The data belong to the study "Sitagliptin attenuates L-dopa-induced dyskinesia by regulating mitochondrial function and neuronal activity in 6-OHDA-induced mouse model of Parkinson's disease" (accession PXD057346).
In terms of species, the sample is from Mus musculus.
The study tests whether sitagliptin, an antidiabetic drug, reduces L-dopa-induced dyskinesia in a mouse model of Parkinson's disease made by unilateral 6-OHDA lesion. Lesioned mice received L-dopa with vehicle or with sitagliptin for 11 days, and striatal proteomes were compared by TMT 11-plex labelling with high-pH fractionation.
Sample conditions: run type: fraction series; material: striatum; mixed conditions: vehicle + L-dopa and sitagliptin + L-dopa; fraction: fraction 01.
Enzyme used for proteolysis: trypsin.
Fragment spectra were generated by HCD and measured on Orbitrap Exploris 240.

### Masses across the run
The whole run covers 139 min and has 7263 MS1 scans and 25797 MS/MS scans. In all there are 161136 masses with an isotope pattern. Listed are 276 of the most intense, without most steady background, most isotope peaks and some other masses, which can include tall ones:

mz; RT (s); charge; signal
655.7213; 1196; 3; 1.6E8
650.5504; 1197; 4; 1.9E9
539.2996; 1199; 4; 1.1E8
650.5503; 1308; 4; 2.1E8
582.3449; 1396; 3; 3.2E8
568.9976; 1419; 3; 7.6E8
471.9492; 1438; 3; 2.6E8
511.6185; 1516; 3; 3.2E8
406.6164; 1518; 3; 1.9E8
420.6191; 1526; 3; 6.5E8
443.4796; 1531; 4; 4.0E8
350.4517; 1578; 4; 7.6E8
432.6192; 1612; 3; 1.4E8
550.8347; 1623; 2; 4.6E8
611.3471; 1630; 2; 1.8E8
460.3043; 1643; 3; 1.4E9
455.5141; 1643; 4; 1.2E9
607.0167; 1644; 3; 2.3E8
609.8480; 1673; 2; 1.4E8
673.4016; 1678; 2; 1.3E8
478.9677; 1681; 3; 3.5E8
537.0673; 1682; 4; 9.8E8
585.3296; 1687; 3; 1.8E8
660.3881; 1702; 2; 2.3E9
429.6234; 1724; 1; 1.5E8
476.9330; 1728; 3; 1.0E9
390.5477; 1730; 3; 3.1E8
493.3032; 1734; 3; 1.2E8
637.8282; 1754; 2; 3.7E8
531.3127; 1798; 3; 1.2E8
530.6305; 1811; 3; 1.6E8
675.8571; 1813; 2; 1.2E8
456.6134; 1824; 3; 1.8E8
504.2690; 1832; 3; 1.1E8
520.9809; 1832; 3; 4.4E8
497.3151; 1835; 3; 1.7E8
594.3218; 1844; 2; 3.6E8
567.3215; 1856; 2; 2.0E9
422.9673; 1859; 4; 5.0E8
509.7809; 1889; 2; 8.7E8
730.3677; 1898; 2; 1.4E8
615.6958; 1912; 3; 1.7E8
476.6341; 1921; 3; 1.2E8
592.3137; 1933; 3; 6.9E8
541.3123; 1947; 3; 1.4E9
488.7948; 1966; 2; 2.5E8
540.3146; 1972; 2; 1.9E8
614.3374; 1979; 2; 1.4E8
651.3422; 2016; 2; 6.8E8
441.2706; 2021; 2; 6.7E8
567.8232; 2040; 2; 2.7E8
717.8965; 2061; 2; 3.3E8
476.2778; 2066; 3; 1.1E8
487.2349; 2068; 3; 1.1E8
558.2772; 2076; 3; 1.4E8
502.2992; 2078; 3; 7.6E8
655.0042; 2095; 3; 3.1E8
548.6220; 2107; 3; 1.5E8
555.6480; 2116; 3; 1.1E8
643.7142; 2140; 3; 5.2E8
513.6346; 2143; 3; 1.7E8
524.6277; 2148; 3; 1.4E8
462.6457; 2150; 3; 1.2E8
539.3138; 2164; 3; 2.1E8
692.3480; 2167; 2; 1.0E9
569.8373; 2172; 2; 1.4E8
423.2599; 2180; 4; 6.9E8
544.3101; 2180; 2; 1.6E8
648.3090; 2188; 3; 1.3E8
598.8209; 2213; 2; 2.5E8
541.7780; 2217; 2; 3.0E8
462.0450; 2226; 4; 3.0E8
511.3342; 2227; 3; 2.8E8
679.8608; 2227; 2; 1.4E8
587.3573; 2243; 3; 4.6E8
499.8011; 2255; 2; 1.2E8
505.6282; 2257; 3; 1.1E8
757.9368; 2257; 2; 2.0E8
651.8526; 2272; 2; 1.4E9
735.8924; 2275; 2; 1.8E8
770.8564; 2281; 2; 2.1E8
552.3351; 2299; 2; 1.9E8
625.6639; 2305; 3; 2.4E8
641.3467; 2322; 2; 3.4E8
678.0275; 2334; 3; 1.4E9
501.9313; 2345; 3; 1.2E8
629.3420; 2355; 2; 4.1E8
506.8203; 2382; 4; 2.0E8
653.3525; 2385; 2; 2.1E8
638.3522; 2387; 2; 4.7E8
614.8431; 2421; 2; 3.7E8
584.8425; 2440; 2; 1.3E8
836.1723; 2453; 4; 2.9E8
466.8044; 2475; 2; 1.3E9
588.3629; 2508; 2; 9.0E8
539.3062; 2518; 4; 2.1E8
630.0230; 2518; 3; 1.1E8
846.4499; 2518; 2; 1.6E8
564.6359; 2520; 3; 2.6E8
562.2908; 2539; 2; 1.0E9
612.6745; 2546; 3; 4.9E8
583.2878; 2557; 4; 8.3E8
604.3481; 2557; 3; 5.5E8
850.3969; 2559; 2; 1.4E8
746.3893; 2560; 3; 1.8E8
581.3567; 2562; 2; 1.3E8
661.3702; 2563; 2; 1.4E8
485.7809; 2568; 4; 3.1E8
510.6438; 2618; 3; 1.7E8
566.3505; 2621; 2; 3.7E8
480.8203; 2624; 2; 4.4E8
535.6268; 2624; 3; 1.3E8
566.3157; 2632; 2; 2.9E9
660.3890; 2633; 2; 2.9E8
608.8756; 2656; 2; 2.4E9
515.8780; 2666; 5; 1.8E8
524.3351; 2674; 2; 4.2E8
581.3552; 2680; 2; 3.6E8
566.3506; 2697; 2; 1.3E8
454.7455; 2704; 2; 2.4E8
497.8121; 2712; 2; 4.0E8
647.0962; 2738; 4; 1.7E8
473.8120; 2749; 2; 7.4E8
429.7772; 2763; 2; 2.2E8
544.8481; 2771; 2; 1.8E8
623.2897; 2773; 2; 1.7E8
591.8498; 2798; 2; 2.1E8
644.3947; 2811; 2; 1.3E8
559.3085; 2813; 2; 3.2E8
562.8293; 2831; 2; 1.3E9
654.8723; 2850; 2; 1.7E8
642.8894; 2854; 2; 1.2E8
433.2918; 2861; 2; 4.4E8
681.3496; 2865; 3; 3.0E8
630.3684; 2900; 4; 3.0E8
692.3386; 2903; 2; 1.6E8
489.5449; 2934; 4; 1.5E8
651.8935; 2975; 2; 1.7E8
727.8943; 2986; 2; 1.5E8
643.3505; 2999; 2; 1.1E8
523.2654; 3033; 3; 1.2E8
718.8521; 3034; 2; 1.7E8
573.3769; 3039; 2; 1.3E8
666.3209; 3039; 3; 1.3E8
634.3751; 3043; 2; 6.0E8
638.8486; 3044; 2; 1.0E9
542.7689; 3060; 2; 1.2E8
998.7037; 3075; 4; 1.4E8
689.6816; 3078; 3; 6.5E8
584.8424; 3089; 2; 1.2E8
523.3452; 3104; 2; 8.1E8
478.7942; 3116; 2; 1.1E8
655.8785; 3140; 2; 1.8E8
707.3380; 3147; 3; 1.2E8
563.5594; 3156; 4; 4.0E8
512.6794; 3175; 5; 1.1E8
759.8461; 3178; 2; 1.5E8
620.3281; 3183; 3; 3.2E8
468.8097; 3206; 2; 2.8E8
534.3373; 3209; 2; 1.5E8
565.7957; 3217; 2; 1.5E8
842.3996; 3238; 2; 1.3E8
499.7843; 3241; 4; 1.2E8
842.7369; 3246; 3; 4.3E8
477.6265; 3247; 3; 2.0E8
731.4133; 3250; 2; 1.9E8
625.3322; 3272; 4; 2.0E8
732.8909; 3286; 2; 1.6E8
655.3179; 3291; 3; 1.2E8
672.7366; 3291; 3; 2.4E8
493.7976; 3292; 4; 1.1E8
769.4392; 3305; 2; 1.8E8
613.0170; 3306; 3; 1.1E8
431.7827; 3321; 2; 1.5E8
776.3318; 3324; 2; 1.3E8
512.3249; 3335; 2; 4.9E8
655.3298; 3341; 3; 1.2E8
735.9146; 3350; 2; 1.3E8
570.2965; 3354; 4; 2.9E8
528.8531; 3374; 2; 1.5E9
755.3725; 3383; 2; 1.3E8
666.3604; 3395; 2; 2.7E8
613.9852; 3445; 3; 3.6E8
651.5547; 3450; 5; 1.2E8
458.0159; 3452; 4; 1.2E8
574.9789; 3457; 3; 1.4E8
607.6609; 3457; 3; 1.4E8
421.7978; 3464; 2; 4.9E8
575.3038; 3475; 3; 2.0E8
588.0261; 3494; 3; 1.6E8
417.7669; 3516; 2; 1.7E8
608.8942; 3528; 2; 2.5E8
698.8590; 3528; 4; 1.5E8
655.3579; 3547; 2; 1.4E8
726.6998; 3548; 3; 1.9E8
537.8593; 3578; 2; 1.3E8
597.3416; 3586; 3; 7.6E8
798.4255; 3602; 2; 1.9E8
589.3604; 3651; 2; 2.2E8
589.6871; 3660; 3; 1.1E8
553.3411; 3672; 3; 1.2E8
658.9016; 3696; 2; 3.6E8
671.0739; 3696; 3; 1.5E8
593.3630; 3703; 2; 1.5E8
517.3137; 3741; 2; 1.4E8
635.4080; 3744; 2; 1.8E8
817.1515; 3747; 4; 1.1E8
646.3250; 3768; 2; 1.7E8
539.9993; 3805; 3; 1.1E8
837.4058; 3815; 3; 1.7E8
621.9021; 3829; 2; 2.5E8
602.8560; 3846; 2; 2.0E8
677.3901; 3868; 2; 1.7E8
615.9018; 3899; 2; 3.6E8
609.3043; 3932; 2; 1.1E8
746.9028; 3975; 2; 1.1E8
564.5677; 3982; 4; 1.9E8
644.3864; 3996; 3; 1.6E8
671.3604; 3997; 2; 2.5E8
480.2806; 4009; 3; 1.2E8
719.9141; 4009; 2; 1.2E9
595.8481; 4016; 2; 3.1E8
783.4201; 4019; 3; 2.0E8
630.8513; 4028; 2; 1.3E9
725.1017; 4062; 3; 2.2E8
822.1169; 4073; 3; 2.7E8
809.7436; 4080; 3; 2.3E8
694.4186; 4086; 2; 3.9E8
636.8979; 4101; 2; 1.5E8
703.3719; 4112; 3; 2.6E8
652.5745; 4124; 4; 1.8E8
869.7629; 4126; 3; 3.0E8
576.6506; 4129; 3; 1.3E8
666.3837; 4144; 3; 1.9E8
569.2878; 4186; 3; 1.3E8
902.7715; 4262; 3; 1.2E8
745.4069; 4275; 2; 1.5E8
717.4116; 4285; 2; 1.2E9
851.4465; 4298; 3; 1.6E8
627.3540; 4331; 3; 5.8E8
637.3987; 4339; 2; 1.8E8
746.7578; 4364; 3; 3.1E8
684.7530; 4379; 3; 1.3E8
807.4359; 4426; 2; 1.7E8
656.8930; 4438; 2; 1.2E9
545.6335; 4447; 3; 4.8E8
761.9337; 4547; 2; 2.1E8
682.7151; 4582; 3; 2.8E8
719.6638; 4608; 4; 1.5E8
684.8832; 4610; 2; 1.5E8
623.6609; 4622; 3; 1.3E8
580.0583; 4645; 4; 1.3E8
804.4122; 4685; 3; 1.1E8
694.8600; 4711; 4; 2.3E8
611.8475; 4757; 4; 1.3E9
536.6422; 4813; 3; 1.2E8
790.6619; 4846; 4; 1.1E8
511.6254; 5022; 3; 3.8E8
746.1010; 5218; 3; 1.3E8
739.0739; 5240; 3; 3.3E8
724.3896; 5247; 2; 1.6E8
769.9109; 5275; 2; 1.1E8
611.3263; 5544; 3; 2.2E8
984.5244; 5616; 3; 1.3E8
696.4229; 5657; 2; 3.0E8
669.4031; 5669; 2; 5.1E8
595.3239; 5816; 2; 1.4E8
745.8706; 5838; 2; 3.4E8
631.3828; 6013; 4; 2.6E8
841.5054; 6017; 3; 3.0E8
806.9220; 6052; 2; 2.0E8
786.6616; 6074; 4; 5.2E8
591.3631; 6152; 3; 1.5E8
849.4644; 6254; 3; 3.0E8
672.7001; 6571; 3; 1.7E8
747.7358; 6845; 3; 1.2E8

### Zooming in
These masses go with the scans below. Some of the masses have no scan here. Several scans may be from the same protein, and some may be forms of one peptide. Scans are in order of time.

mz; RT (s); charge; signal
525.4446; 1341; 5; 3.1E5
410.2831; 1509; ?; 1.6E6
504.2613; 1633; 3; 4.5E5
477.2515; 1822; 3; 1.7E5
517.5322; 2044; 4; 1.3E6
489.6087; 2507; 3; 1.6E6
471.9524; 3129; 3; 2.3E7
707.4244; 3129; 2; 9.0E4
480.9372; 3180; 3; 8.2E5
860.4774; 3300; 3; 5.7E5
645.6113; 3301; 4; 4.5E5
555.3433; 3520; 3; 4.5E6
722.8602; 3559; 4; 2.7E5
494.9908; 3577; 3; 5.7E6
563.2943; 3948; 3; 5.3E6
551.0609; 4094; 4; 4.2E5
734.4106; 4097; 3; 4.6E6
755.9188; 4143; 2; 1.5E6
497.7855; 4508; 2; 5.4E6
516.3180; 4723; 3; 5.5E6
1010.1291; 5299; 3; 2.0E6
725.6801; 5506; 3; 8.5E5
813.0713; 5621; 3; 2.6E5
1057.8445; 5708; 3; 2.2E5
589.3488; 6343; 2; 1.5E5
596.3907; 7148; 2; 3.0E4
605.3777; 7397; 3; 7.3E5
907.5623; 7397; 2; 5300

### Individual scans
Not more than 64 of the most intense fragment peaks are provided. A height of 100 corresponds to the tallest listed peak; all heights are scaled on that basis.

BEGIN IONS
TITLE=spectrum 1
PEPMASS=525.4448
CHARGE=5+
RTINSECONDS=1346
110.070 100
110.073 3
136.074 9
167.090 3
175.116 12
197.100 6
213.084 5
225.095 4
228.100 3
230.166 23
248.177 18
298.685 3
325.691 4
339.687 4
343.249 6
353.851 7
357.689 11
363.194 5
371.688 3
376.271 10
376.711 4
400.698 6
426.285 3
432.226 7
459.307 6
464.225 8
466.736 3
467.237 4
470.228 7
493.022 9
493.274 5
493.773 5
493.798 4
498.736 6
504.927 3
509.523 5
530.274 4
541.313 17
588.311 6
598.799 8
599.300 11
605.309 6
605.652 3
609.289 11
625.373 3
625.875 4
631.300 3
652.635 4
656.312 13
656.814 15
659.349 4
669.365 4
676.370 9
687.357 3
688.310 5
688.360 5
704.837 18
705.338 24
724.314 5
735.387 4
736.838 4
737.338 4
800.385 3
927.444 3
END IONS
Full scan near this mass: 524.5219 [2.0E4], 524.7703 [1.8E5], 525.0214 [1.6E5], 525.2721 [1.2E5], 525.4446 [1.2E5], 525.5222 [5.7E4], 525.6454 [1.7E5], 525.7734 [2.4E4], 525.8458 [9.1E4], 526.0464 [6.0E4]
Fragment ions: 110.070 -> imm. H, 136.074 -> imm. Y, 175.116 -> y1, 230.166 -> cleaved tag, 343.249 -> b1, 363.194 -> y3, 371.688 -> b4 2+, 426.285 -> b2-CH4SO, 464.225 -> b6 2+, 498.736 -> b7-H2O 2+, 541.313 -> b3-CH4SO, 588.311 -> internal DDK[TMT6plex], 605.309 -> b3, 609.289 -> y5-CH4SO, 656.312 -> y9-CH4SO 2+, 656.814 -> y9-CH4SO 2+ M+1, 688.310 -> y9 2+, 704.837 -> y10-CH4SO 2+, 705.338 -> y10-CH4SO 2+ M+1, 724.314 -> y6-CH4SO, 735.387 -> b5-CH4SO, 736.838 -> y10 2+, 737.338 -> y10 2+ M+1, 800.385 -> internal PDDK[TMT6plex]D, 927.444 -> b6
Peptide candidates:
- [TMT6plex]-LM[Oxidation]DHGQSHPDDK[TMT6plex]DM[Oxidation]YSTR 0.90

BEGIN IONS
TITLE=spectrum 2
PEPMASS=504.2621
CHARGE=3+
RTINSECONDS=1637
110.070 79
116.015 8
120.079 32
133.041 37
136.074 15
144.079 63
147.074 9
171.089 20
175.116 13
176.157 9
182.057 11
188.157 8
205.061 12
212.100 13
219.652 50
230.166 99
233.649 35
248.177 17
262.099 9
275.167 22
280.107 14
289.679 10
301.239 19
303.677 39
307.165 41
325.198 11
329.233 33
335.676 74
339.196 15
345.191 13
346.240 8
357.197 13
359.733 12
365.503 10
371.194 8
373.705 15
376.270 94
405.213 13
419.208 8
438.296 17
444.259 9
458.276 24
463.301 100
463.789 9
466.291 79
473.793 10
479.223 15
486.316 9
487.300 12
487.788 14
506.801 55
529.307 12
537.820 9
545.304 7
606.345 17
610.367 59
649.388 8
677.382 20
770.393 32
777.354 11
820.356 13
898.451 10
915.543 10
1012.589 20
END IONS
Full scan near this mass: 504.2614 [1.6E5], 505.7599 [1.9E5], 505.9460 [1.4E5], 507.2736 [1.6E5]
Fragment ions: 110.070 -> imm. H, 120.079 -> imm. F, 133.041 -> imm. C(cam), 205.061 -> internal M[Oxidation]G, 230.166 -> cleaved tag, 233.649 -> b2 2+, 301.239 -> a1, 307.165 -> b3 2+, 329.233 -> b1, 335.676 -> b4 2+, 371.194 -> b5 2+, 376.270 -> y1, 438.296 -> a2, 463.301 -> y2, 466.291 -> b2, 606.345 -> b4-CH4SO, 610.367 -> y3, 677.382 -> b5-CH4SO, 770.393 -> y4, 898.451 -> y6
Peptide candidates:
- [TMT6plex]-VHM[Oxidation]GAC[Carbamidomethyl]FSK[TMT6plex] 0.99

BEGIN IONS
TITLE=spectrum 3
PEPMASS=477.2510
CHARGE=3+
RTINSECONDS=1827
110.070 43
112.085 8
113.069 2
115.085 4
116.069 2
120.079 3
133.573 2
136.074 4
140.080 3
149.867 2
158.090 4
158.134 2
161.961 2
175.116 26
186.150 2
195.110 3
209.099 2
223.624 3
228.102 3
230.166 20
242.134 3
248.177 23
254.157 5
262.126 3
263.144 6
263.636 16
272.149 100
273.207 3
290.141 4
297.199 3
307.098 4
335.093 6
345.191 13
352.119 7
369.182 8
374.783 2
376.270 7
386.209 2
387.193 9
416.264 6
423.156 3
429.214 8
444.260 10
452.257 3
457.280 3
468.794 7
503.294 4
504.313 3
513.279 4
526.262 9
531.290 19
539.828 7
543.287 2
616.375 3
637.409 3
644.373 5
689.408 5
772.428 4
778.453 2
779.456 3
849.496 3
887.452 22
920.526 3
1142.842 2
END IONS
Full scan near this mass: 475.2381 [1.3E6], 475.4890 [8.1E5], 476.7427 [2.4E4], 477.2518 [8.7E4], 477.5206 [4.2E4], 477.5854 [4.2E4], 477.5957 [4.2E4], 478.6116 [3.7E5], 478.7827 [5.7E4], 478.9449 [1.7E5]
Fragment ions: 112.085 -> imm. R-NH3, 158.090 -> y1-NH3, 175.116 -> y1, 223.624 -> y3 2+, 230.166 -> cleaved tag, 254.157 -> internal PR, 263.144 -> y4-H2O 2+, 263.636 -> y4-NH3 2+, 272.149 -> y4 2+, 290.141 -> y2, 345.191 -> b1, 369.182 -> internal DPR, 416.264 -> a2, 429.214 -> y3-NH3, 444.260 -> b2, 503.294 -> a3, 513.279 -> b3-H2O, 526.262 -> y4-NH3, 531.290 -> b3, 543.287 -> y4, 616.375 -> a4, 644.373 -> b4, 772.428 -> b5, 887.452 -> b6
Peptide candidates:
- [TMT6plex]-DVSLQDPRDR 0.99

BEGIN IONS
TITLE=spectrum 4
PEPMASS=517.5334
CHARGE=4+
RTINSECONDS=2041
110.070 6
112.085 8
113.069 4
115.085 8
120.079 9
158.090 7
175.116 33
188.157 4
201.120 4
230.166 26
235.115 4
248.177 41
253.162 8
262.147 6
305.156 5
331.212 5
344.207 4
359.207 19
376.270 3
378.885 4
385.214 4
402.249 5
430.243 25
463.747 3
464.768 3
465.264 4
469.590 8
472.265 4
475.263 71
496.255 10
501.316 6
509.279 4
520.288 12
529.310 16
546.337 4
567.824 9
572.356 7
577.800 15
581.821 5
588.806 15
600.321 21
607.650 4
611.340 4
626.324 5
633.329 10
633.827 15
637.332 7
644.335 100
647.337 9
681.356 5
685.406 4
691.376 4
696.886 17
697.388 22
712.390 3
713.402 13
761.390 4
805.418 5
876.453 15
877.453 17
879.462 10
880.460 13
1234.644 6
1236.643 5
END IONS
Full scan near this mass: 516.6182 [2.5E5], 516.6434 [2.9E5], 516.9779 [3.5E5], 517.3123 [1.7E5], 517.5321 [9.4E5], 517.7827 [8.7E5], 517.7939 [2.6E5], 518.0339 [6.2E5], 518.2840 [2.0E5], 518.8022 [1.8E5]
Fragment ions: no assignments
Peptide candidates: no reliable match

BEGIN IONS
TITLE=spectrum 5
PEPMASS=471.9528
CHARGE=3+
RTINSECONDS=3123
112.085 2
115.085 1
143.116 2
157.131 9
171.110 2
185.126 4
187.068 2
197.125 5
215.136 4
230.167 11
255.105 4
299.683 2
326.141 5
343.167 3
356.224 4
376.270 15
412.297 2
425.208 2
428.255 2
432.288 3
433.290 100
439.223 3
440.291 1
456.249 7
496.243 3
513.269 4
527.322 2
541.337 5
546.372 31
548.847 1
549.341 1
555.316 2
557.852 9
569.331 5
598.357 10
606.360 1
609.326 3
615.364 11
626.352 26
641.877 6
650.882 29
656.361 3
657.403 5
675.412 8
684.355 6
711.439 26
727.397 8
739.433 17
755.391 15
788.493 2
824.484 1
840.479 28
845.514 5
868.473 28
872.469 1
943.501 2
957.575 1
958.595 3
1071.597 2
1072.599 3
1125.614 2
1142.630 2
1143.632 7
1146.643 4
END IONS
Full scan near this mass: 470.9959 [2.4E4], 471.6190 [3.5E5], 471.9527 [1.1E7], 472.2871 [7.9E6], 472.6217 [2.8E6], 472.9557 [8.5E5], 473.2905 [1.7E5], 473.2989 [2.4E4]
Fragment ions: 112.085 -> imm. R-NH3, 143.116 -> internal LG-CO, 157.131 -> a2, 171.110 -> internal LG, 185.126 -> b2, 187.068 -> internal AD, 230.167 -> cleaved tag, 343.167 -> internal ADR, 376.270 -> y1, 428.255 -> a4, 433.290 -> y2, 439.223 -> b4-NH3, 440.291 -> internal RLGL, 456.249 -> b4, 541.337 -> a5, 546.372 -> y3, 548.847 -> y8-H2O 2+, 549.341 -> y8-NH3 2+, 557.852 -> y8 2+, 569.331 -> b5, 598.357 -> a6, 606.360 -> y9-H2O 2+, 609.326 -> b6-NH3, 615.364 -> y9 2+, 626.352 -> b6, 641.877 -> y10-H2O 2+, 650.882 -> y10 2+, 657.403 -> y4-H2O, 675.412 -> y4, 711.439 -> a7, 739.433 -> b7, 788.493 -> y5, 840.479 -> a8, 845.514 -> y6, 868.473 -> b8, 958.595 -> y7
Peptide candidates:
- IADRLGLELGK[TMT6plex] 0.99

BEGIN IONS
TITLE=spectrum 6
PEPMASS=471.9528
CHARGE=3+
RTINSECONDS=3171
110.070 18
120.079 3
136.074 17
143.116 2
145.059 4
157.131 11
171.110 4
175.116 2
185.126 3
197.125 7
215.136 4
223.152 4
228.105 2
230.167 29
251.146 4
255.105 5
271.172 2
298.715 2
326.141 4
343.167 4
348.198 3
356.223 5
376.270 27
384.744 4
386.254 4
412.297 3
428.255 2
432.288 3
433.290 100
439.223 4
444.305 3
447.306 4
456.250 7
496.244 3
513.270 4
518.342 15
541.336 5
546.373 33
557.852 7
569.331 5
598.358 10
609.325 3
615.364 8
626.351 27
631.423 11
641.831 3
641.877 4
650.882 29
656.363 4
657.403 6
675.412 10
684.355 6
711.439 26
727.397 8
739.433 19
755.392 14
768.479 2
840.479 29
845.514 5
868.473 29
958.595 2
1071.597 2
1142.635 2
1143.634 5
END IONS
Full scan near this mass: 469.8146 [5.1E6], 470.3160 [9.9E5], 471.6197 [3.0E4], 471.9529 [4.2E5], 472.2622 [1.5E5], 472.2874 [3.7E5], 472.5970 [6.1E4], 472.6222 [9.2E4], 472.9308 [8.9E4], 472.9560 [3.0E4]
The same precursor as scan 5. Shared peaks include that scan's y2, y3, y4, y6, y7, y8 2+, y9 2+ and y10 2+.
Fragment ions: 143.116 -> internal LG-CO, 157.131 -> a2, 171.110 -> internal LG, 185.126 -> b2, 230.167 -> cleaved tag, 343.167 -> internal ADR, 376.270 -> y1, 428.255 -> a4, 433.290 -> y2, 439.223 -> b4-NH3, 456.250 -> b4, 541.336 -> a5, 546.373 -> y3, 557.852 -> y8 2+, 569.331 -> b5, 598.358 -> a6, 609.325 -> b6-NH3, 615.364 -> y9 2+, 626.351 -> b6, 641.877 -> y10-H2O 2+, 650.882 -> y10 2+, 657.403 -> y4-H2O, 675.412 -> y4, 711.439 -> a7, 739.433 -> b7, 840.479 -> a8, 845.514 -> y6, 868.473 -> b8, 958.595 -> y7
Peptide candidates:
- IADRLGLELGK[TMT6plex] 0.99

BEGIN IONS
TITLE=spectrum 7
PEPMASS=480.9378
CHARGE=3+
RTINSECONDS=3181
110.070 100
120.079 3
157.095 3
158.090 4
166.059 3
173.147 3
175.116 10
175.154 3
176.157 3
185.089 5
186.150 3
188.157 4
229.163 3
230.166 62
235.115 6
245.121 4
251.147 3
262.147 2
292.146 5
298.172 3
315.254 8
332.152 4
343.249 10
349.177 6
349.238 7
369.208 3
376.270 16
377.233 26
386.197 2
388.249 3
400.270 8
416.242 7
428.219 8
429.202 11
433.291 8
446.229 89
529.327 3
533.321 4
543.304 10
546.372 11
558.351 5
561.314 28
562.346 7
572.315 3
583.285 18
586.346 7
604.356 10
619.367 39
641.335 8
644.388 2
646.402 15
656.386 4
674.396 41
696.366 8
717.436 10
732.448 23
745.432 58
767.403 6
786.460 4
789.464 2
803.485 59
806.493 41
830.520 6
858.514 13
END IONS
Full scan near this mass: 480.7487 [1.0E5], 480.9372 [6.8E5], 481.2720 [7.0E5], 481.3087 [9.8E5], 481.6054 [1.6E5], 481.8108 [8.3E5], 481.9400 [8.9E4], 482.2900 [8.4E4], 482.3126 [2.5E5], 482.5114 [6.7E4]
Fragment ions: 110.070 -> imm. H, 120.079 -> imm. F, 157.095 -> internal PS-CO, 158.090 -> y1-NH3, 175.116 -> y1, 185.089 -> internal PS, 230.166 -> cleaved tag, 235.115 -> internal HP, 245.121 -> y2-NH3, 251.147 -> internal LH, 262.147 -> y2, 292.146 -> y5 2+, 298.172 -> internal PSL, 332.152 -> y3-NH3, 349.177 -> y3, 349.238 -> a1, 369.208 -> internal PSLA, 377.233 -> b1, 428.219 -> y4-H2O, 429.202 -> y4-NH3, 446.229 -> y4, 533.321 -> a3, 543.304 -> b3-H2O, 561.314 -> b3, 583.285 -> y5, 646.402 -> a4, 656.386 -> b4-H2O, 674.396 -> b4, 696.366 -> y6, 717.436 -> a5, 745.432 -> b5, 767.403 -> y7, 830.520 -> a6, 858.514 -> b6
Peptide candidates:
- [TMT6plex]-FPSLALHPSSR 0.99

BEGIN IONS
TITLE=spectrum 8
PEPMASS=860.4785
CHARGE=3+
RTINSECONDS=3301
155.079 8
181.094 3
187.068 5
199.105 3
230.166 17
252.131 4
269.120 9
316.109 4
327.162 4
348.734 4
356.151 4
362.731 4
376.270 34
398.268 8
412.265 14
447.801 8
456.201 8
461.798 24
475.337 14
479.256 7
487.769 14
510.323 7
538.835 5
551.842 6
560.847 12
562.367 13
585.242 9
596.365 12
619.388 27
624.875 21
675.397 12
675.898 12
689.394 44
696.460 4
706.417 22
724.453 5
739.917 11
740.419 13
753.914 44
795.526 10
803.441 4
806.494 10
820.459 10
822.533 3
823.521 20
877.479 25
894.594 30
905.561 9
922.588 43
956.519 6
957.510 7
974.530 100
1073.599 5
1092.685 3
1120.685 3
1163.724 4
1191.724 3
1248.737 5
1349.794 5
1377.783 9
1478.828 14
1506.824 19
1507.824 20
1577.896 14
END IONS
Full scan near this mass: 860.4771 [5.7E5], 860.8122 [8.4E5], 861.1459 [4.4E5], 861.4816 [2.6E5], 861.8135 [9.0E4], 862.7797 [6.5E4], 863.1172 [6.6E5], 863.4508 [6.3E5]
Fragment ions: 155.079 -> internal GP, 181.094 -> internal PT-H2O, 187.068 -> internal GE, 199.105 -> internal PT, 230.166 -> cleaved tag, 269.120 -> internal PGN, 316.109 -> internal GEE, 327.162 -> internal PTAG, 356.151 -> internal PGNS, 362.731 -> b5 2+, 376.270 -> y1, 412.265 -> b6 2+, 456.201 -> internal PTAGE, 461.798 -> b7 2+, 475.337 -> y2, 479.256 -> y8-NH3 2+, 487.769 -> y8 2+, 510.323 -> b8 2+, 551.842 -> b9-H2O 2+, 560.847 -> b9 2+, 562.367 -> y3, 585.242 -> internal PTAGEE, 596.365 -> b10 2+, 619.388 -> y4, 624.875 -> b11 2+, 689.394 -> b12 2+, 696.460 -> a5, 706.417 -> y5, 724.453 -> b5, 753.914 -> b13 2+, 795.526 -> a6, 803.441 -> b14 2+, 806.494 -> b6-NH3, 820.459 -> y6, 823.521 -> b6, 877.479 -> y7, 894.594 -> a7, 905.561 -> b7-NH3, 922.588 -> b7, 956.519 -> y8-H2O, 957.510 -> y8-NH3, 974.530 -> y8, 1073.599 -> y9, 1092.685 -> a9, 1120.685 -> b9, 1163.724 -> a10, 1191.724 -> b10, 1248.737 -> b11, 1349.794 -> a12, 1377.783 -> b12, 1478.828 -> a13, 1506.824 -> b13, 1507.824 -> b13 M+1
Peptide candidates:
- [TMT6plex]-ARGPIVVPTAGEEVPGNSGSVK[TMT6plex] 0.99

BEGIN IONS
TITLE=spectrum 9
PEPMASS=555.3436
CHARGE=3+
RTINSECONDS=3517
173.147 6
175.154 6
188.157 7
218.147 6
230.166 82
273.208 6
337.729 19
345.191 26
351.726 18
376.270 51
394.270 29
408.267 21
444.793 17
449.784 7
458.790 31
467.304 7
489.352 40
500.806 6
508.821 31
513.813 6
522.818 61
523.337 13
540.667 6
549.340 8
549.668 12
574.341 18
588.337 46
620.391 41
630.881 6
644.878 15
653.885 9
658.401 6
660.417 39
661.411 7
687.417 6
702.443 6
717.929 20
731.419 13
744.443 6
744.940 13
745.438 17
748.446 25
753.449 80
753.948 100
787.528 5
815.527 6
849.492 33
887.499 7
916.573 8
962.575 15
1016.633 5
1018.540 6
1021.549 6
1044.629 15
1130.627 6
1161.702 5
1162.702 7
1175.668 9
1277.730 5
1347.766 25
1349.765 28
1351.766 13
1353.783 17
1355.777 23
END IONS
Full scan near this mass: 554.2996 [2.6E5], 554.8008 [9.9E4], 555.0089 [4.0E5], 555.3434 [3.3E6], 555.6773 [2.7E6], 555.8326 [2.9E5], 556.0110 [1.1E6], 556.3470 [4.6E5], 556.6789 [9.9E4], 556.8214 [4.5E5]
Fragment ions: 230.166 -> cleaved tag, 345.191 -> b1, 351.726 -> b2 2+, 376.270 -> y1, 408.267 -> b3 2+, 449.784 -> b4-H2O 2+, 458.790 -> b4 2+, 489.352 -> y2, 513.813 -> b5-H2O 2+, 522.818 -> b5 2+, 549.340 -> precursor-H2O 3+, 549.668 -> precursor-NH3 3+, 588.337 -> b6 2+, 620.391 -> y3, 644.878 -> b7 2+, 660.417 -> y7 2+, 702.443 -> b2, 731.419 -> y4-NH3, 748.446 -> y4, 787.528 -> a3, 815.527 -> b3, 849.492 -> y5, 916.573 -> b4, 962.575 -> y6, 1016.633 -> a5, 1044.629 -> b5, 1175.668 -> b6
Peptide candidates:
- [TMT6plex]-DK[TMT6plex]LTQMLK[TMT6plex] 0.99

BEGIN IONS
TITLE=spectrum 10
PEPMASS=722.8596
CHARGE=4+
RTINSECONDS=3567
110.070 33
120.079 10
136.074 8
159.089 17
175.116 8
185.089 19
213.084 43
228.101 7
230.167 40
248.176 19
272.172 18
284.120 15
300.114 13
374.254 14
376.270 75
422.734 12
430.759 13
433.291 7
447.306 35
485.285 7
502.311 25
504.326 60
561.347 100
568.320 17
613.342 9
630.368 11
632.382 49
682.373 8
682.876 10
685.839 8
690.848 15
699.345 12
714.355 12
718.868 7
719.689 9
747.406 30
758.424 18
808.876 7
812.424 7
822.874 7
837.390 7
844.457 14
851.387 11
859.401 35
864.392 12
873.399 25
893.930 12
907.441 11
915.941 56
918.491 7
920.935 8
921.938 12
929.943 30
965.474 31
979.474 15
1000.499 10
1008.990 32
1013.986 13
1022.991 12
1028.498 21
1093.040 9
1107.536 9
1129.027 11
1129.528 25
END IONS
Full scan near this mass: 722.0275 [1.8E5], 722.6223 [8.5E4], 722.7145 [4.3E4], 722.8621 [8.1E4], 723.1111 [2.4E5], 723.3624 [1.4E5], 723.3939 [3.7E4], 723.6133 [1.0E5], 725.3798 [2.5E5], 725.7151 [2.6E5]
Fragment ions: 159.089 -> imm. W, 185.089 -> internal SP, 213.084 -> internal PD, 230.167 -> cleaved tag, 272.172 -> a2, 284.120 -> internal PDA, 300.114 -> internal SPD, 376.270 -> y1, 422.734 -> y7 2+, 447.306 -> y2, 504.326 -> y3, 561.347 -> y4, 632.382 -> y5, 685.839 -> b10 2+, 699.345 -> b5, 747.406 -> y6, 812.424 -> b6, 822.874 -> b12 2+, 844.457 -> y7, 864.392 -> b13-H2O 2+, 873.399 -> b13 2+, 920.935 -> b14-H2O 2+, 929.943 -> b14 2+, 979.474 -> b15 2+, 1000.499 -> a8, 1013.986 -> b16-H2O 2+, 1022.991 -> b16 2+, 1028.498 -> b8, 1129.027 -> b18 2+, 1129.528 -> b18 2+ M+1
Peptide candidates:
- WIRENISEWRNC[Carbamidomethyl]TIVSPDAGGAK[TMT6plex] 0.99

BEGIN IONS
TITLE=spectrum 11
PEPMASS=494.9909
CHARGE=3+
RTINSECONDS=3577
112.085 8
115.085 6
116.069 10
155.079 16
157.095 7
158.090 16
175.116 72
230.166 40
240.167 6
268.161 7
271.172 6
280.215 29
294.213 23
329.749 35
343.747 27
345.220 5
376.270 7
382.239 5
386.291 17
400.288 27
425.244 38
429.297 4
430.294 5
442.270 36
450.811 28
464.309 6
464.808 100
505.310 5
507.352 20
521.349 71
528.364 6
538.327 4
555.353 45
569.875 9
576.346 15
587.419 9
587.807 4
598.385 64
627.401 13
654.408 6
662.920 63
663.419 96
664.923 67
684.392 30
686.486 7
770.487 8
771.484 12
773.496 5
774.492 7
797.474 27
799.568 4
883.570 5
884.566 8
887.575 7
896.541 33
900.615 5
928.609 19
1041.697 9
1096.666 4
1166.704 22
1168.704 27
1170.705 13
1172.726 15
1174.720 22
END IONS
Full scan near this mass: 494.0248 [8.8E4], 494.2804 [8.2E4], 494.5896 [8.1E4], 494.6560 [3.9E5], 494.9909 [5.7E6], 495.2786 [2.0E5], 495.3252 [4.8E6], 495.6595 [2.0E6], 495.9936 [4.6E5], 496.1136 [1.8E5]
Fragment ions: 112.085 -> imm. R-NH3, 155.079 -> internal PG, 158.090 -> y1-NH3, 175.116 -> y1, 230.166 -> cleaved tag, 268.161 -> internal LPG, 271.172 -> y2-NH3, 294.213 -> b1 2+, 343.747 -> b2 2+, 345.220 -> y3, 400.288 -> b3 2+, 425.244 -> y4-NH3, 442.270 -> y4, 464.808 -> b4 2+, 521.349 -> b5 2+, 538.327 -> y5-NH3, 555.353 -> y5, 569.875 -> b6 2+, 587.419 -> b1, 598.385 -> b7 2+, 684.392 -> y6, 686.486 -> b2, 797.474 -> y7, 799.568 -> b3, 896.541 -> y8, 900.615 -> a4, 928.609 -> b4, 1041.697 -> b5
Peptide candidates:
- [TMT6plex]-K[TMT6plex]VIELPGIR 0.99

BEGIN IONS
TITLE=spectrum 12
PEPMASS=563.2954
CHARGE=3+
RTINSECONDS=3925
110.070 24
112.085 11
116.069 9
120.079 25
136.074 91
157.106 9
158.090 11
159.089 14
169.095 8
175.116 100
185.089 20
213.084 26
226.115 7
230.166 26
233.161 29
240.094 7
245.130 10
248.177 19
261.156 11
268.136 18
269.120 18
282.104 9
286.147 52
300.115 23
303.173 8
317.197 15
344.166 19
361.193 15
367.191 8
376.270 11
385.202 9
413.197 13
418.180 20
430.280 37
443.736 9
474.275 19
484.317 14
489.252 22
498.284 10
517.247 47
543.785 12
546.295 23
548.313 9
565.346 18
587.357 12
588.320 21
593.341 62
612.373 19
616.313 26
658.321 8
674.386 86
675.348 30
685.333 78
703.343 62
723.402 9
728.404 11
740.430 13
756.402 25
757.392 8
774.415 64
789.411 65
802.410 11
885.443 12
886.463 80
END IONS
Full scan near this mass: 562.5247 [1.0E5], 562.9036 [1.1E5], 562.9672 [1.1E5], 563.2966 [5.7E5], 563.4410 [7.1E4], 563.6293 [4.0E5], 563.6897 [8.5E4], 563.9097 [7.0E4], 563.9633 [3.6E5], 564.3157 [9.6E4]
Fragment ions: 112.085 -> imm. R-NH3, 157.106 -> y1-H2O, 158.090 -> y1-NH3, 159.089 -> imm. W, 175.116 -> y1, 185.089 -> internal PD-CO, 213.084 -> internal PD, 282.104 -> internal PDS-H2O, 300.115 -> internal PDS, 344.166 -> y2-NH3, 361.193 -> y2, 413.197 -> internal PDSL, 418.180 -> b3, 443.736 -> y7 2+, 474.275 -> y3, 489.252 -> a4, 517.247 -> b4, 587.357 -> y4, 588.320 -> a5, 616.313 -> b5, 674.386 -> y5, 675.348 -> a6, 685.333 -> b6-H2O, 703.343 -> b6, 774.415 -> a7, 789.411 -> y6, 802.410 -> b7, 886.463 -> y7
Peptide candidates:
- RC[Carbamidomethyl]TVVSVPDSLLWR 0.99

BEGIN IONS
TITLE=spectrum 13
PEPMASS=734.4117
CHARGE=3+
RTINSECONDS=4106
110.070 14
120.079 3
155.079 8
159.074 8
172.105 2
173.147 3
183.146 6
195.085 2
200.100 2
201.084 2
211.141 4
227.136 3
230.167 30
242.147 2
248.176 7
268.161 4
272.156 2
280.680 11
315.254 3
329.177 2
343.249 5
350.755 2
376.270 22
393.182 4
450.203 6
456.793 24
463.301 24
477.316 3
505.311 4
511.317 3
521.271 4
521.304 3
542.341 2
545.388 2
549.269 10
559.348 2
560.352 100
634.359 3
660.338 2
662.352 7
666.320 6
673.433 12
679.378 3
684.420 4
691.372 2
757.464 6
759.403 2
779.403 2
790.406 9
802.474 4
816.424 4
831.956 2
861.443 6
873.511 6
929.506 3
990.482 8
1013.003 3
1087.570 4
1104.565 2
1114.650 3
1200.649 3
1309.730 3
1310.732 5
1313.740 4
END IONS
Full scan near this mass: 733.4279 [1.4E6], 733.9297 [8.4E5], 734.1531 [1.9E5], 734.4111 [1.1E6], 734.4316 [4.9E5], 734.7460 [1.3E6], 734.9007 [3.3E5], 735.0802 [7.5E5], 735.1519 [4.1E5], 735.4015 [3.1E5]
Fragment ions: 110.070 -> imm. H, 155.079 -> internal GP, 159.074 -> b2, 172.105 -> internal QA-CO, 183.146 -> internal PL-CO, 195.085 -> internal HG, 200.100 -> internal QA, 201.084 -> internal AE, 211.141 -> internal PL, 230.167 -> cleaved tag, 242.147 -> internal LQ, 268.161 -> internal LGP, 272.156 -> b3, 280.680 -> y3 2+, 329.177 -> b4, 376.270 -> y1, 393.182 -> internal PGTH, 450.203 -> internal PGTHG, 463.301 -> y2, 521.304 -> b6-H2O, 542.341 -> y3-H2O, 549.269 -> internal PGTHGV, 560.352 -> y3, 673.433 -> y4, 691.372 -> b15-H2O 2+, 802.474 -> y5, 831.956 -> y14 2+, 873.511 -> y6, 1087.570 -> b12, 1114.650 -> y8, 1200.649 -> b13
Peptide candidates:
- TGLGPLPGTHGVLQAEIPSK[TMT6plex] 0.99

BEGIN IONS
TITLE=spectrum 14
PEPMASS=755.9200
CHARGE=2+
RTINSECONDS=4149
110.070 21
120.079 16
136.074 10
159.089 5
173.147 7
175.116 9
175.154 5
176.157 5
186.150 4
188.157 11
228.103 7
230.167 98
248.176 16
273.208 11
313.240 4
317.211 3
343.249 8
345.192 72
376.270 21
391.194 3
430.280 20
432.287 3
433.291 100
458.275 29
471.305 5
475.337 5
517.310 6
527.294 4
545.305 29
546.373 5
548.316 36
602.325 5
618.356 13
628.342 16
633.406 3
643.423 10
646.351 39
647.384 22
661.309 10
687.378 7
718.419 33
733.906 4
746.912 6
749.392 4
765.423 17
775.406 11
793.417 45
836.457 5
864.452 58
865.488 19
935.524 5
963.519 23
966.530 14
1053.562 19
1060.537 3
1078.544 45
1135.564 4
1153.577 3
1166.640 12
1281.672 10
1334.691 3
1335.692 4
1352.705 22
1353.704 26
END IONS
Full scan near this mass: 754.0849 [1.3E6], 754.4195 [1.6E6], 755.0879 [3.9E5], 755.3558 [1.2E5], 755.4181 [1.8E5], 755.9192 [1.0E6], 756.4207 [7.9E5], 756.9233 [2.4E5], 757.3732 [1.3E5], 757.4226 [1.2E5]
Fragment ions: 120.079 -> imm. F, 230.167 -> cleaved tag, 345.192 -> b1, 376.270 -> y1, 430.280 -> a2, 433.291 -> y2, 458.275 -> b2, 517.310 -> a3, 545.305 -> b3, 548.316 -> y3, 618.356 -> a4, 628.342 -> b4-H2O, 646.351 -> b4, 647.384 -> y4, 718.419 -> y5, 746.912 -> precursor-H2O 2+, 765.423 -> a5, 775.406 -> b5-H2O, 793.417 -> b5, 836.457 -> a6, 864.452 -> b6, 865.488 -> y6, 935.524 -> a7, 963.519 -> b7, 966.530 -> y7, 1053.562 -> y8, 1060.537 -> b8-H2O, 1078.544 -> b8, 1135.564 -> b9, 1166.640 -> y9
Peptide candidates:
- [TMT6plex]-N[Deamidated]LSTFAVDGK[TMT6plex] 0.99

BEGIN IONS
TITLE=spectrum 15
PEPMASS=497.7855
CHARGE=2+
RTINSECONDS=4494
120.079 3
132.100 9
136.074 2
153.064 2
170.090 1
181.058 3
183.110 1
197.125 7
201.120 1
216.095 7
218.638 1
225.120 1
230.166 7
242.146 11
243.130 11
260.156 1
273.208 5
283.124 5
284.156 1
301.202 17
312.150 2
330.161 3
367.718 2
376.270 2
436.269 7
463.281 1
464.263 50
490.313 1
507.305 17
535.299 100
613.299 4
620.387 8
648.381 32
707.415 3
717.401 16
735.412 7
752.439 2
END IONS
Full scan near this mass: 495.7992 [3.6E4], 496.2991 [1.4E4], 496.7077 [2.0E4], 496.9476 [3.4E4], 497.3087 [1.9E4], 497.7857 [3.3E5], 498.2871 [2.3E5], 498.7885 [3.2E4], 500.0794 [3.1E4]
Fragment ions: 132.100 -> y1, 136.074 -> imm. Y, 183.110 -> internal LS-H2O, 201.120 -> internal LS, 216.095 -> internal SQ, 230.166 -> cleaved tag, 242.146 -> y2-H2O, 243.130 -> y2-NH3, 260.156 -> y2, 273.208 -> a1, 301.202 -> b1, 330.161 -> y3-NH3, 436.269 -> a2, 464.263 -> b2, 507.305 -> a3, 535.299 -> b3, 620.387 -> a4, 648.381 -> b4, 707.415 -> a5, 717.401 -> b5-H2O, 735.412 -> b5
Peptide candidates:
- [TMT6plex]-AYALSQL 0.99

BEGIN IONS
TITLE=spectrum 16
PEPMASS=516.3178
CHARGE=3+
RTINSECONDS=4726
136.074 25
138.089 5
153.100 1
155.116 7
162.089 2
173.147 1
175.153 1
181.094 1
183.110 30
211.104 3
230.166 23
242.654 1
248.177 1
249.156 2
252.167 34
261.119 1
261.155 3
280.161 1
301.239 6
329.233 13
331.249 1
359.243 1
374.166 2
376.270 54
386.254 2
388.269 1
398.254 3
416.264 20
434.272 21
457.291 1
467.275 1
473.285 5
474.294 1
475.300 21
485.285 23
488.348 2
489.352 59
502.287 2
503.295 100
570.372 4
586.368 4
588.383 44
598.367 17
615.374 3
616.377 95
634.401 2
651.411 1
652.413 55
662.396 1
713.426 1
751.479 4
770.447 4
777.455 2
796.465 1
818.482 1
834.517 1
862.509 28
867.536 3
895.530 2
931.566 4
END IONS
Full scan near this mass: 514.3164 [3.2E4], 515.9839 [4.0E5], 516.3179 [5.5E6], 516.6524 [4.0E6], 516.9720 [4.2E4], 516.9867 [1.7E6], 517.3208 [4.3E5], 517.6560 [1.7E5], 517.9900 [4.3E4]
Fragment ions: 136.074 -> imm. Y, 153.100 -> internal PT[Dehydrated]-CO, 155.116 -> internal T[Dehydrated]V-CO, 181.094 -> internal PT[Dehydrated], 183.110 -> internal T[Dehydrated]V, 230.166 -> cleaved tag, 280.161 -> internal PT[Dehydrated]V, 301.239 -> a1, 329.233 -> b1, 359.243 -> y1-NH3, 376.270 -> y1, 388.269 -> a2, 398.254 -> b2-H2O, 416.264 -> b2, 475.300 -> a3, 485.285 -> b3-H2O, 489.352 -> y2, 503.295 -> b3, 588.383 -> a4, 598.367 -> b4-H2O, 616.377 -> b4, 634.401 -> y3-H2O, 652.413 -> y3, 713.426 -> b5, 751.479 -> y4, 796.465 -> b6, 834.517 -> y5, 867.536 -> a7, 895.530 -> b7, 931.566 -> y6
Peptide candidates:
- [TMT6plex]-VSSLPT[Dehydrated]VYLK[TMT6plex] 0.90

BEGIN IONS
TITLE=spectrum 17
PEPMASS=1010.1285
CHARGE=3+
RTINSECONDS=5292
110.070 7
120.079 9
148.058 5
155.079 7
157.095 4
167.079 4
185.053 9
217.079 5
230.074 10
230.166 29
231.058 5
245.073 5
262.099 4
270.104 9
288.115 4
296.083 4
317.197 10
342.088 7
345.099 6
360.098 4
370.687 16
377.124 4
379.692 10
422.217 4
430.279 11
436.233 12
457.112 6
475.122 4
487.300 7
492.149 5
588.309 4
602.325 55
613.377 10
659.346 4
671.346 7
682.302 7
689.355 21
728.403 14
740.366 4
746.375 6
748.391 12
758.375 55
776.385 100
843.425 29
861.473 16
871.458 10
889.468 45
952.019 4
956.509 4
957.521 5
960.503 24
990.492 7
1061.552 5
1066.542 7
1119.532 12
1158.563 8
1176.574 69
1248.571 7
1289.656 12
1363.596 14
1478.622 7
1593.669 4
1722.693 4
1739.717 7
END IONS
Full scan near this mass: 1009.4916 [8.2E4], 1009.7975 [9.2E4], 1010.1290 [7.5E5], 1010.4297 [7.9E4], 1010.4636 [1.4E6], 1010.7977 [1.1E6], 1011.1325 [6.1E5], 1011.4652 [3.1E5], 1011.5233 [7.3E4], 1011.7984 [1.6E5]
Fragment ions: 120.079 -> imm. F, 148.058 -> y1, 217.079 -> internal TD, 230.074 -> internal N[Deamidated]N, 230.166 -> cleaved tag, 231.058 -> internal DD, 245.073 -> y2-NH3, 262.099 -> y2, 270.104 -> internal ATD-H2O, 288.115 -> internal ATD, 317.197 -> b1, 345.099 -> internal DN[Deamidated]N, 360.098 -> y3-NH3, 377.124 -> y3, 430.279 -> b2, 475.122 -> y4-NH3, 487.300 -> b3, 492.149 -> y4, 588.309 -> internal K[TMT6plex]DD, 602.325 -> b4, 613.377 -> internal PSAK[TMT6plex], 659.346 -> internal AK[TMT6plex]DD, 671.346 -> b5-H2O, 689.355 -> b5, 728.403 -> internal PSAK[TMT6plex]D, 748.391 -> a6, 758.375 -> b6-H2O, 776.385 -> b6, 843.425 -> internal PSAK[TMT6plex]DD, 861.473 -> a7, 871.458 -> b7-H2O, 889.468 -> b7, 960.503 -> b8, 1061.552 -> b9, 1066.542 -> b17 2+, 1158.563 -> b10-H2O, 1176.574 -> b10, 1289.656 -> b11, 1722.693 -> y13-NH3, 1739.717 -> y13
Peptide candidates:
- [TMT6plex]-SLGDSSLATDLPSAK[TMT6plex]DDFEEDN[Deamidated]NE 0.75
- [TMT6plex]-SLGDSSLATDLPSAK[TMT6plex]DDFEEDNN[Deamidated]E 0.20
Too few site-determining ions to place the modification firmly.

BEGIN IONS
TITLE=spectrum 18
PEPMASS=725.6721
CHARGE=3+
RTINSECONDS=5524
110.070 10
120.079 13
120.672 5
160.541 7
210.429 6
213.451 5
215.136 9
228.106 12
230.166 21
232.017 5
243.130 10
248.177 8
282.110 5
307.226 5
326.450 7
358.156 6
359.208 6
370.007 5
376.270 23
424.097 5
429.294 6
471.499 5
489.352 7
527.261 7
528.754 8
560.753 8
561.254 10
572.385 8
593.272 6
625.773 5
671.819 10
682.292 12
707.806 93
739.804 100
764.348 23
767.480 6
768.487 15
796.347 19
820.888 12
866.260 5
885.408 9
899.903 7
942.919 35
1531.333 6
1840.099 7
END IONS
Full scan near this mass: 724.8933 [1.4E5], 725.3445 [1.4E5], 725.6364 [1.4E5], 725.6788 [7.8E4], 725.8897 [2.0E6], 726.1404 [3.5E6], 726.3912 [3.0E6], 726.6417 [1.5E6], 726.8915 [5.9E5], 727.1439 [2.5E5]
Fragment ions: no assignments
Peptide candidates: no peptide assigned

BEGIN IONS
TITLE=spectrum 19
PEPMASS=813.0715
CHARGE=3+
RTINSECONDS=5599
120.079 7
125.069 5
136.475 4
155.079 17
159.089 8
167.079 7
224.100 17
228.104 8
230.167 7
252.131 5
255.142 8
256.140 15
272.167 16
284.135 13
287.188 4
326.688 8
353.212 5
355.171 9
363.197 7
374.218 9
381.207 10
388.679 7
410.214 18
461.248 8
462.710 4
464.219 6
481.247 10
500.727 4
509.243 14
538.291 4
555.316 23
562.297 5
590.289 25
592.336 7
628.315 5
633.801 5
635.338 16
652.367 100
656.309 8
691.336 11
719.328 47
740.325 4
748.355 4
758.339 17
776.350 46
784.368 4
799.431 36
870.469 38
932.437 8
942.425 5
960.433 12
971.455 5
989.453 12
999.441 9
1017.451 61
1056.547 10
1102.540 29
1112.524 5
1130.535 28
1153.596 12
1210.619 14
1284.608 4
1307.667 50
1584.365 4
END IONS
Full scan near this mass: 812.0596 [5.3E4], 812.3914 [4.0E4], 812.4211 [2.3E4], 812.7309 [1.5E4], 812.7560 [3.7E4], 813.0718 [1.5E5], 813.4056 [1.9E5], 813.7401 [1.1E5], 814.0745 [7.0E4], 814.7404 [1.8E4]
Fragment ions: 120.079 -> imm. F, 155.079 -> internal GP, 159.089 -> imm. W, 230.167 -> cleaved tag, 252.131 -> internal PGP, 255.142 -> y2-NH3, 256.140 -> internal PW-CO, 272.167 -> y2, 284.135 -> internal PW, 287.188 -> b1, 326.688 -> y6 2+, 355.171 -> internal PWA, 374.218 -> b2, 381.207 -> internal PPSV, 461.248 -> b3, 509.243 -> internal PGPWA, 538.291 -> y5-NH3, 555.316 -> y5, 562.297 -> a4, 590.289 -> b4, 635.338 -> y6-NH3, 652.367 -> y6, 656.309 -> internal PGPWAF, 691.336 -> a5, 719.328 -> b5, 748.355 -> a6, 758.339 -> b6-H2O, 776.350 -> b6, 799.431 -> y7, 870.469 -> y8, 932.437 -> a8, 942.425 -> b8-H2O, 960.433 -> b8, 989.453 -> a9, 999.441 -> b9-H2O, 1017.451 -> b9, 1056.547 -> y9, 1102.540 -> a10, 1112.524 -> b10-H2O, 1130.535 -> b10, 1153.596 -> y10, 1210.619 -> y11, 1284.608 -> b12, 1307.667 -> y12
Peptide candidates:
- [TMT6plex]-GSSEEGPSGLPGPWAFPPSVPR 0.99

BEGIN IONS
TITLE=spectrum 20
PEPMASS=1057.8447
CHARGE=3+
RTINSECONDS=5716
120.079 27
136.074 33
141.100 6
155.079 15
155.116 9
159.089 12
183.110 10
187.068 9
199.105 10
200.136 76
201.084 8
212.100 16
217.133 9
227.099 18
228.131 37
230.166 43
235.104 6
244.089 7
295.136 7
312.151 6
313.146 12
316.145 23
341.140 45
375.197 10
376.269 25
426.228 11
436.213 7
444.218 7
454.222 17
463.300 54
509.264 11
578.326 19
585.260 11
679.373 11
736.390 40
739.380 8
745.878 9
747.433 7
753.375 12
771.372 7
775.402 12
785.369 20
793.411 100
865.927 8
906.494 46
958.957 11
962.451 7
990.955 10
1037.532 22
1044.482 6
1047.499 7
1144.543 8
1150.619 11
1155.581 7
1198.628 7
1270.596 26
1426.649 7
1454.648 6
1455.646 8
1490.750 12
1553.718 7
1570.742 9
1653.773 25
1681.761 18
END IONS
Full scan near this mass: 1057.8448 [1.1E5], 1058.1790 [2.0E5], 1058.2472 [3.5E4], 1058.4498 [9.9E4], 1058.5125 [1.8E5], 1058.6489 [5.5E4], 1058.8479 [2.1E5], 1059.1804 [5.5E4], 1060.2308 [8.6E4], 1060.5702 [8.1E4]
Fragment ions: 120.079 -> imm. F, 136.074 -> imm. Y, 155.079 -> internal PG, 187.068 -> internal EG, 199.105 -> internal PE-CO, 200.136 -> a2, 212.100 -> internal PGG, 227.099 -> internal PE, 228.131 -> b2, 230.166 -> cleaved tag, 235.104 -> internal FS, 244.089 -> internal GGE, 341.140 -> internal PGGE, 375.197 -> b3, 376.269 -> y1, 444.218 -> b4-H2O, 454.222 -> internal PGGEL, 463.300 -> y2, 578.326 -> y3, 585.260 -> internal PGGELM, 679.373 -> y4, 736.390 -> y5, 745.878 -> y13 2+, 775.402 -> y6-H2O, 793.411 -> y6, 906.494 -> y7, 1037.532 -> y8, 1150.619 -> y9, 1155.581 -> b9, 1270.596 -> b10, 1490.750 -> y13, 1553.718 -> b13, 1653.773 -> a14, 1681.761 -> b14
Peptide candidates:
- NIFSFYLNRDPEGQPGGELMLGGTDSK[TMT6plex] 0.99

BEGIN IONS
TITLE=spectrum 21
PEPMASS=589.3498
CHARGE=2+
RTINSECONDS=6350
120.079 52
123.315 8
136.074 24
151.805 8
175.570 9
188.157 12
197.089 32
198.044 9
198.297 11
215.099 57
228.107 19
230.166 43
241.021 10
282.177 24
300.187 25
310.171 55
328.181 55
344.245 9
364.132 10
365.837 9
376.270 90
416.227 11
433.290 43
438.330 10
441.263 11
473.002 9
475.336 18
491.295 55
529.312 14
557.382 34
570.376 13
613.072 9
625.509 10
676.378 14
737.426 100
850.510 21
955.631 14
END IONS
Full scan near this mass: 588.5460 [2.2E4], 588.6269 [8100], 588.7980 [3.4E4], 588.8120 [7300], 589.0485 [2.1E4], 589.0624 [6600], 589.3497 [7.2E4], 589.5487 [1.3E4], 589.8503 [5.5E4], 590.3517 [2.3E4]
Fragment ions: 120.079 -> imm. F, 197.089 -> b2-H2O, 215.099 -> b2, 230.166 -> cleaved tag, 300.187 -> a3, 310.171 -> b3-H2O, 328.181 -> b3, 376.270 -> y1, 441.263 -> b4, 491.295 -> y2, 737.426 -> y4, 850.510 -> y5
Peptide candidates:
- [Acetyl]-ATLIFVDK[TMT6plex] 0.98

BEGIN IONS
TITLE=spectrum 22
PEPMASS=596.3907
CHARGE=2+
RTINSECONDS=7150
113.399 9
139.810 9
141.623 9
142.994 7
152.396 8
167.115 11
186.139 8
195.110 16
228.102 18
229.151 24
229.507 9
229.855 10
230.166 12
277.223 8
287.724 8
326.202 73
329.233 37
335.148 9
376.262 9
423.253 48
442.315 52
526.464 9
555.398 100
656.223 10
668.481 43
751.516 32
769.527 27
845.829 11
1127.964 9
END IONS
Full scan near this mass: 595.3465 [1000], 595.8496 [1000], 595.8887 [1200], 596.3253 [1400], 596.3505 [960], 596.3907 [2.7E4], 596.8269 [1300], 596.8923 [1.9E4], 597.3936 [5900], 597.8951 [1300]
Fragment ions: 167.115 -> internal PP-CO, 195.110 -> internal PP, 229.151 -> y2, 230.166 -> cleaved tag, 326.202 -> y3, 329.233 -> b1, 423.253 -> y4, 442.315 -> b2, 555.398 -> b3, 668.481 -> b4, 751.516 -> b5-H2O, 769.527 -> b5
Peptide candidates:
- [TMT6plex]-VILITPPPL 0.99

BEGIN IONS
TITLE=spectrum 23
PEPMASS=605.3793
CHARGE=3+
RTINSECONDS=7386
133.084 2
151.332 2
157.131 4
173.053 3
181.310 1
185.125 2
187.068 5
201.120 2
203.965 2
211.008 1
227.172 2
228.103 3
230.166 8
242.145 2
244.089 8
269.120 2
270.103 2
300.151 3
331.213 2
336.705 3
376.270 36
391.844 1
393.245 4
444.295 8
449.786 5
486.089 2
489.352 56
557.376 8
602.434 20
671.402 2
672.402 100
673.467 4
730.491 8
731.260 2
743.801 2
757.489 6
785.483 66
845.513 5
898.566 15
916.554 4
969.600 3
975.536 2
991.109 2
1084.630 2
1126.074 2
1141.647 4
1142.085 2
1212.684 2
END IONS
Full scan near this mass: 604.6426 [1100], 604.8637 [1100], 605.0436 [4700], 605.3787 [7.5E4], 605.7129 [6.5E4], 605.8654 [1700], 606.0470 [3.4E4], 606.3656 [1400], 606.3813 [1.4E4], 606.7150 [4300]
Fragment ions: 157.131 -> internal LA-CO, 173.053 -> internal DG, 185.125 -> internal LA, 187.068 -> internal AD, 227.172 -> internal LL, 230.166 -> cleaved tag, 242.145 -> internal GAI, 244.089 -> internal ADG, 300.151 -> internal LAD, 331.213 -> b1, 376.270 -> y1, 444.295 -> b2, 489.352 -> y2, 557.376 -> b3, 602.434 -> y3, 672.402 -> b4, 673.467 -> y4, 730.491 -> y5, 757.489 -> a5, 785.483 -> b5, 845.513 -> y6, 898.566 -> b6, 916.554 -> y7, 969.600 -> b7, 1084.630 -> b8, 1141.647 -> b9, 1212.684 -> b10
Peptide candidates:
- [TMT6plex]-TLLDILADGAILK[TMT6plex] 0.99

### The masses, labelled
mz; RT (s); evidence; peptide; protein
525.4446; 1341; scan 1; [TMT6plex]-LM[Oxidation]DHGQSHPDDK[TMT6plex]DM[Oxidation]YSTR; Apool
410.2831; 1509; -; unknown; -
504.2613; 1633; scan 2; [TMT6plex]-VHM[Oxidation]GAC[Carbamidomethyl]FSK[TMT6plex]; Map4k2 (or a close relative)
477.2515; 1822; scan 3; [TMT6plex]-DVSLQDPRDR; Map4k2
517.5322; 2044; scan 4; unknown; -
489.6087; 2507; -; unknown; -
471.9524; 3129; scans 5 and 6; IADRLGLELGK[TMT6plex]; Prps1
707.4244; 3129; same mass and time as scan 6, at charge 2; IADRLGLELGK[TMT6plex]; Prps1
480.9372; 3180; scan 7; [TMT6plex]-FPSLALHPSSR; Inpp5j
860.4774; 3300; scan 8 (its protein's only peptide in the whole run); [TMT6plex]-ARGPIVVPTAGEEVPGNSGSVK[TMT6plex]; Agtpbp1 (rests on one peptide)
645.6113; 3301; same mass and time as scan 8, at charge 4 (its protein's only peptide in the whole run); [TMT6plex]-ARGPIVVPTAGEEVPGNSGSVK[TMT6plex]; Agtpbp1 (rests on one peptide)
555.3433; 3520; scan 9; [TMT6plex]-DK[TMT6plex]LTQMLK[TMT6plex]; Apbb1
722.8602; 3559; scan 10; WIRENISEWRNC[Carbamidomethyl]TIVSPDAGGAK[TMT6plex]; Prps1
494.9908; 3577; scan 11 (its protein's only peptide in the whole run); [TMT6plex]-K[TMT6plex]VIELPGIR; Usp11 (rests on one peptide)
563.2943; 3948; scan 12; RC[Carbamidomethyl]TVVSVPDSLLWR; Kctd12
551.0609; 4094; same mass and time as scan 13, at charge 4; TGLGPLPGTHGVLQAEIPSK[TMT6plex]; Inpp5j
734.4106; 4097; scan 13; TGLGPLPGTHGVLQAEIPSK[TMT6plex]; Inpp5j
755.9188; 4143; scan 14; [TMT6plex]-N[Deamidated]LSTFAVDGK[TMT6plex]; Gatd3
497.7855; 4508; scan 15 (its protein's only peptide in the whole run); [TMT6plex]-AYALSQL; Aars2 (rests on one peptide)
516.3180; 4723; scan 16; [TMT6plex]-VSSLPT[Dehydrated]VYLK[TMT6plex]; Ctsd
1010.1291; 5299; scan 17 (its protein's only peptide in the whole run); [TMT6plex]-SLGDSSLATDLPSAK[TMT6plex]DDFEEDN[Deamidated]NE (site uncertain); Ank2 (rests on one peptide)
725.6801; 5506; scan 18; unknown; -
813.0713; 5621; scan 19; [TMT6plex]-GSSEEGPSGLPGPWAFPPSVPR; Inpp5j
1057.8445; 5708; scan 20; NIFSFYLNRDPEGQPGGELMLGGTDSK[TMT6plex]; Ctsd
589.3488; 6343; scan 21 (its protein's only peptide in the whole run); [Acetyl]-ATLIFVDK[TMT6plex]; Pttg1 (rests on one peptide)
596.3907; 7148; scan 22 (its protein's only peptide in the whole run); [TMT6plex]-VILITPPPL; Iah1 (rests on one peptide)
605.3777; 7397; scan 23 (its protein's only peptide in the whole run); [TMT6plex]-TLLDILADGAILK[TMT6plex]; Exd2 (rests on one peptide)
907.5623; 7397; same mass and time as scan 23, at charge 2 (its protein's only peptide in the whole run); [TMT6plex]-TLLDILADGAILK[TMT6plex]; Exd2 (rests on one peptide)

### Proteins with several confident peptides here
- Scans 2 and 3: 2 peptides of Mitogen-activated protein kinase kinase kinase kinase 2 (Map4k2, Q61161). These scans cover residues 6-15 and 469-477 of its 821 residues. 1 of the peptides could also come from a close relative.
- Scans 5, 6 and 10: 2 peptides of Ribose-phosphate pyrophosphokinase 1 (Prps1, Q9D7G0). These scans cover residues 19-29 and 154-176 of its 318 residues.
- Scans 7, 13 and 19: 3 peptides of Phosphatidylinositol 4,5-bisphosphate 5-phosphatase A (Inpp5j, P59644). These scans cover residues 16-35, 891-901 and 932-953 of its 1003 residues.
- Scans 16 and 20: 2 peptides of Cathepsin D (Ctsd, P18242). These scans cover residues 225-251 and 330-339 of its 410 residues.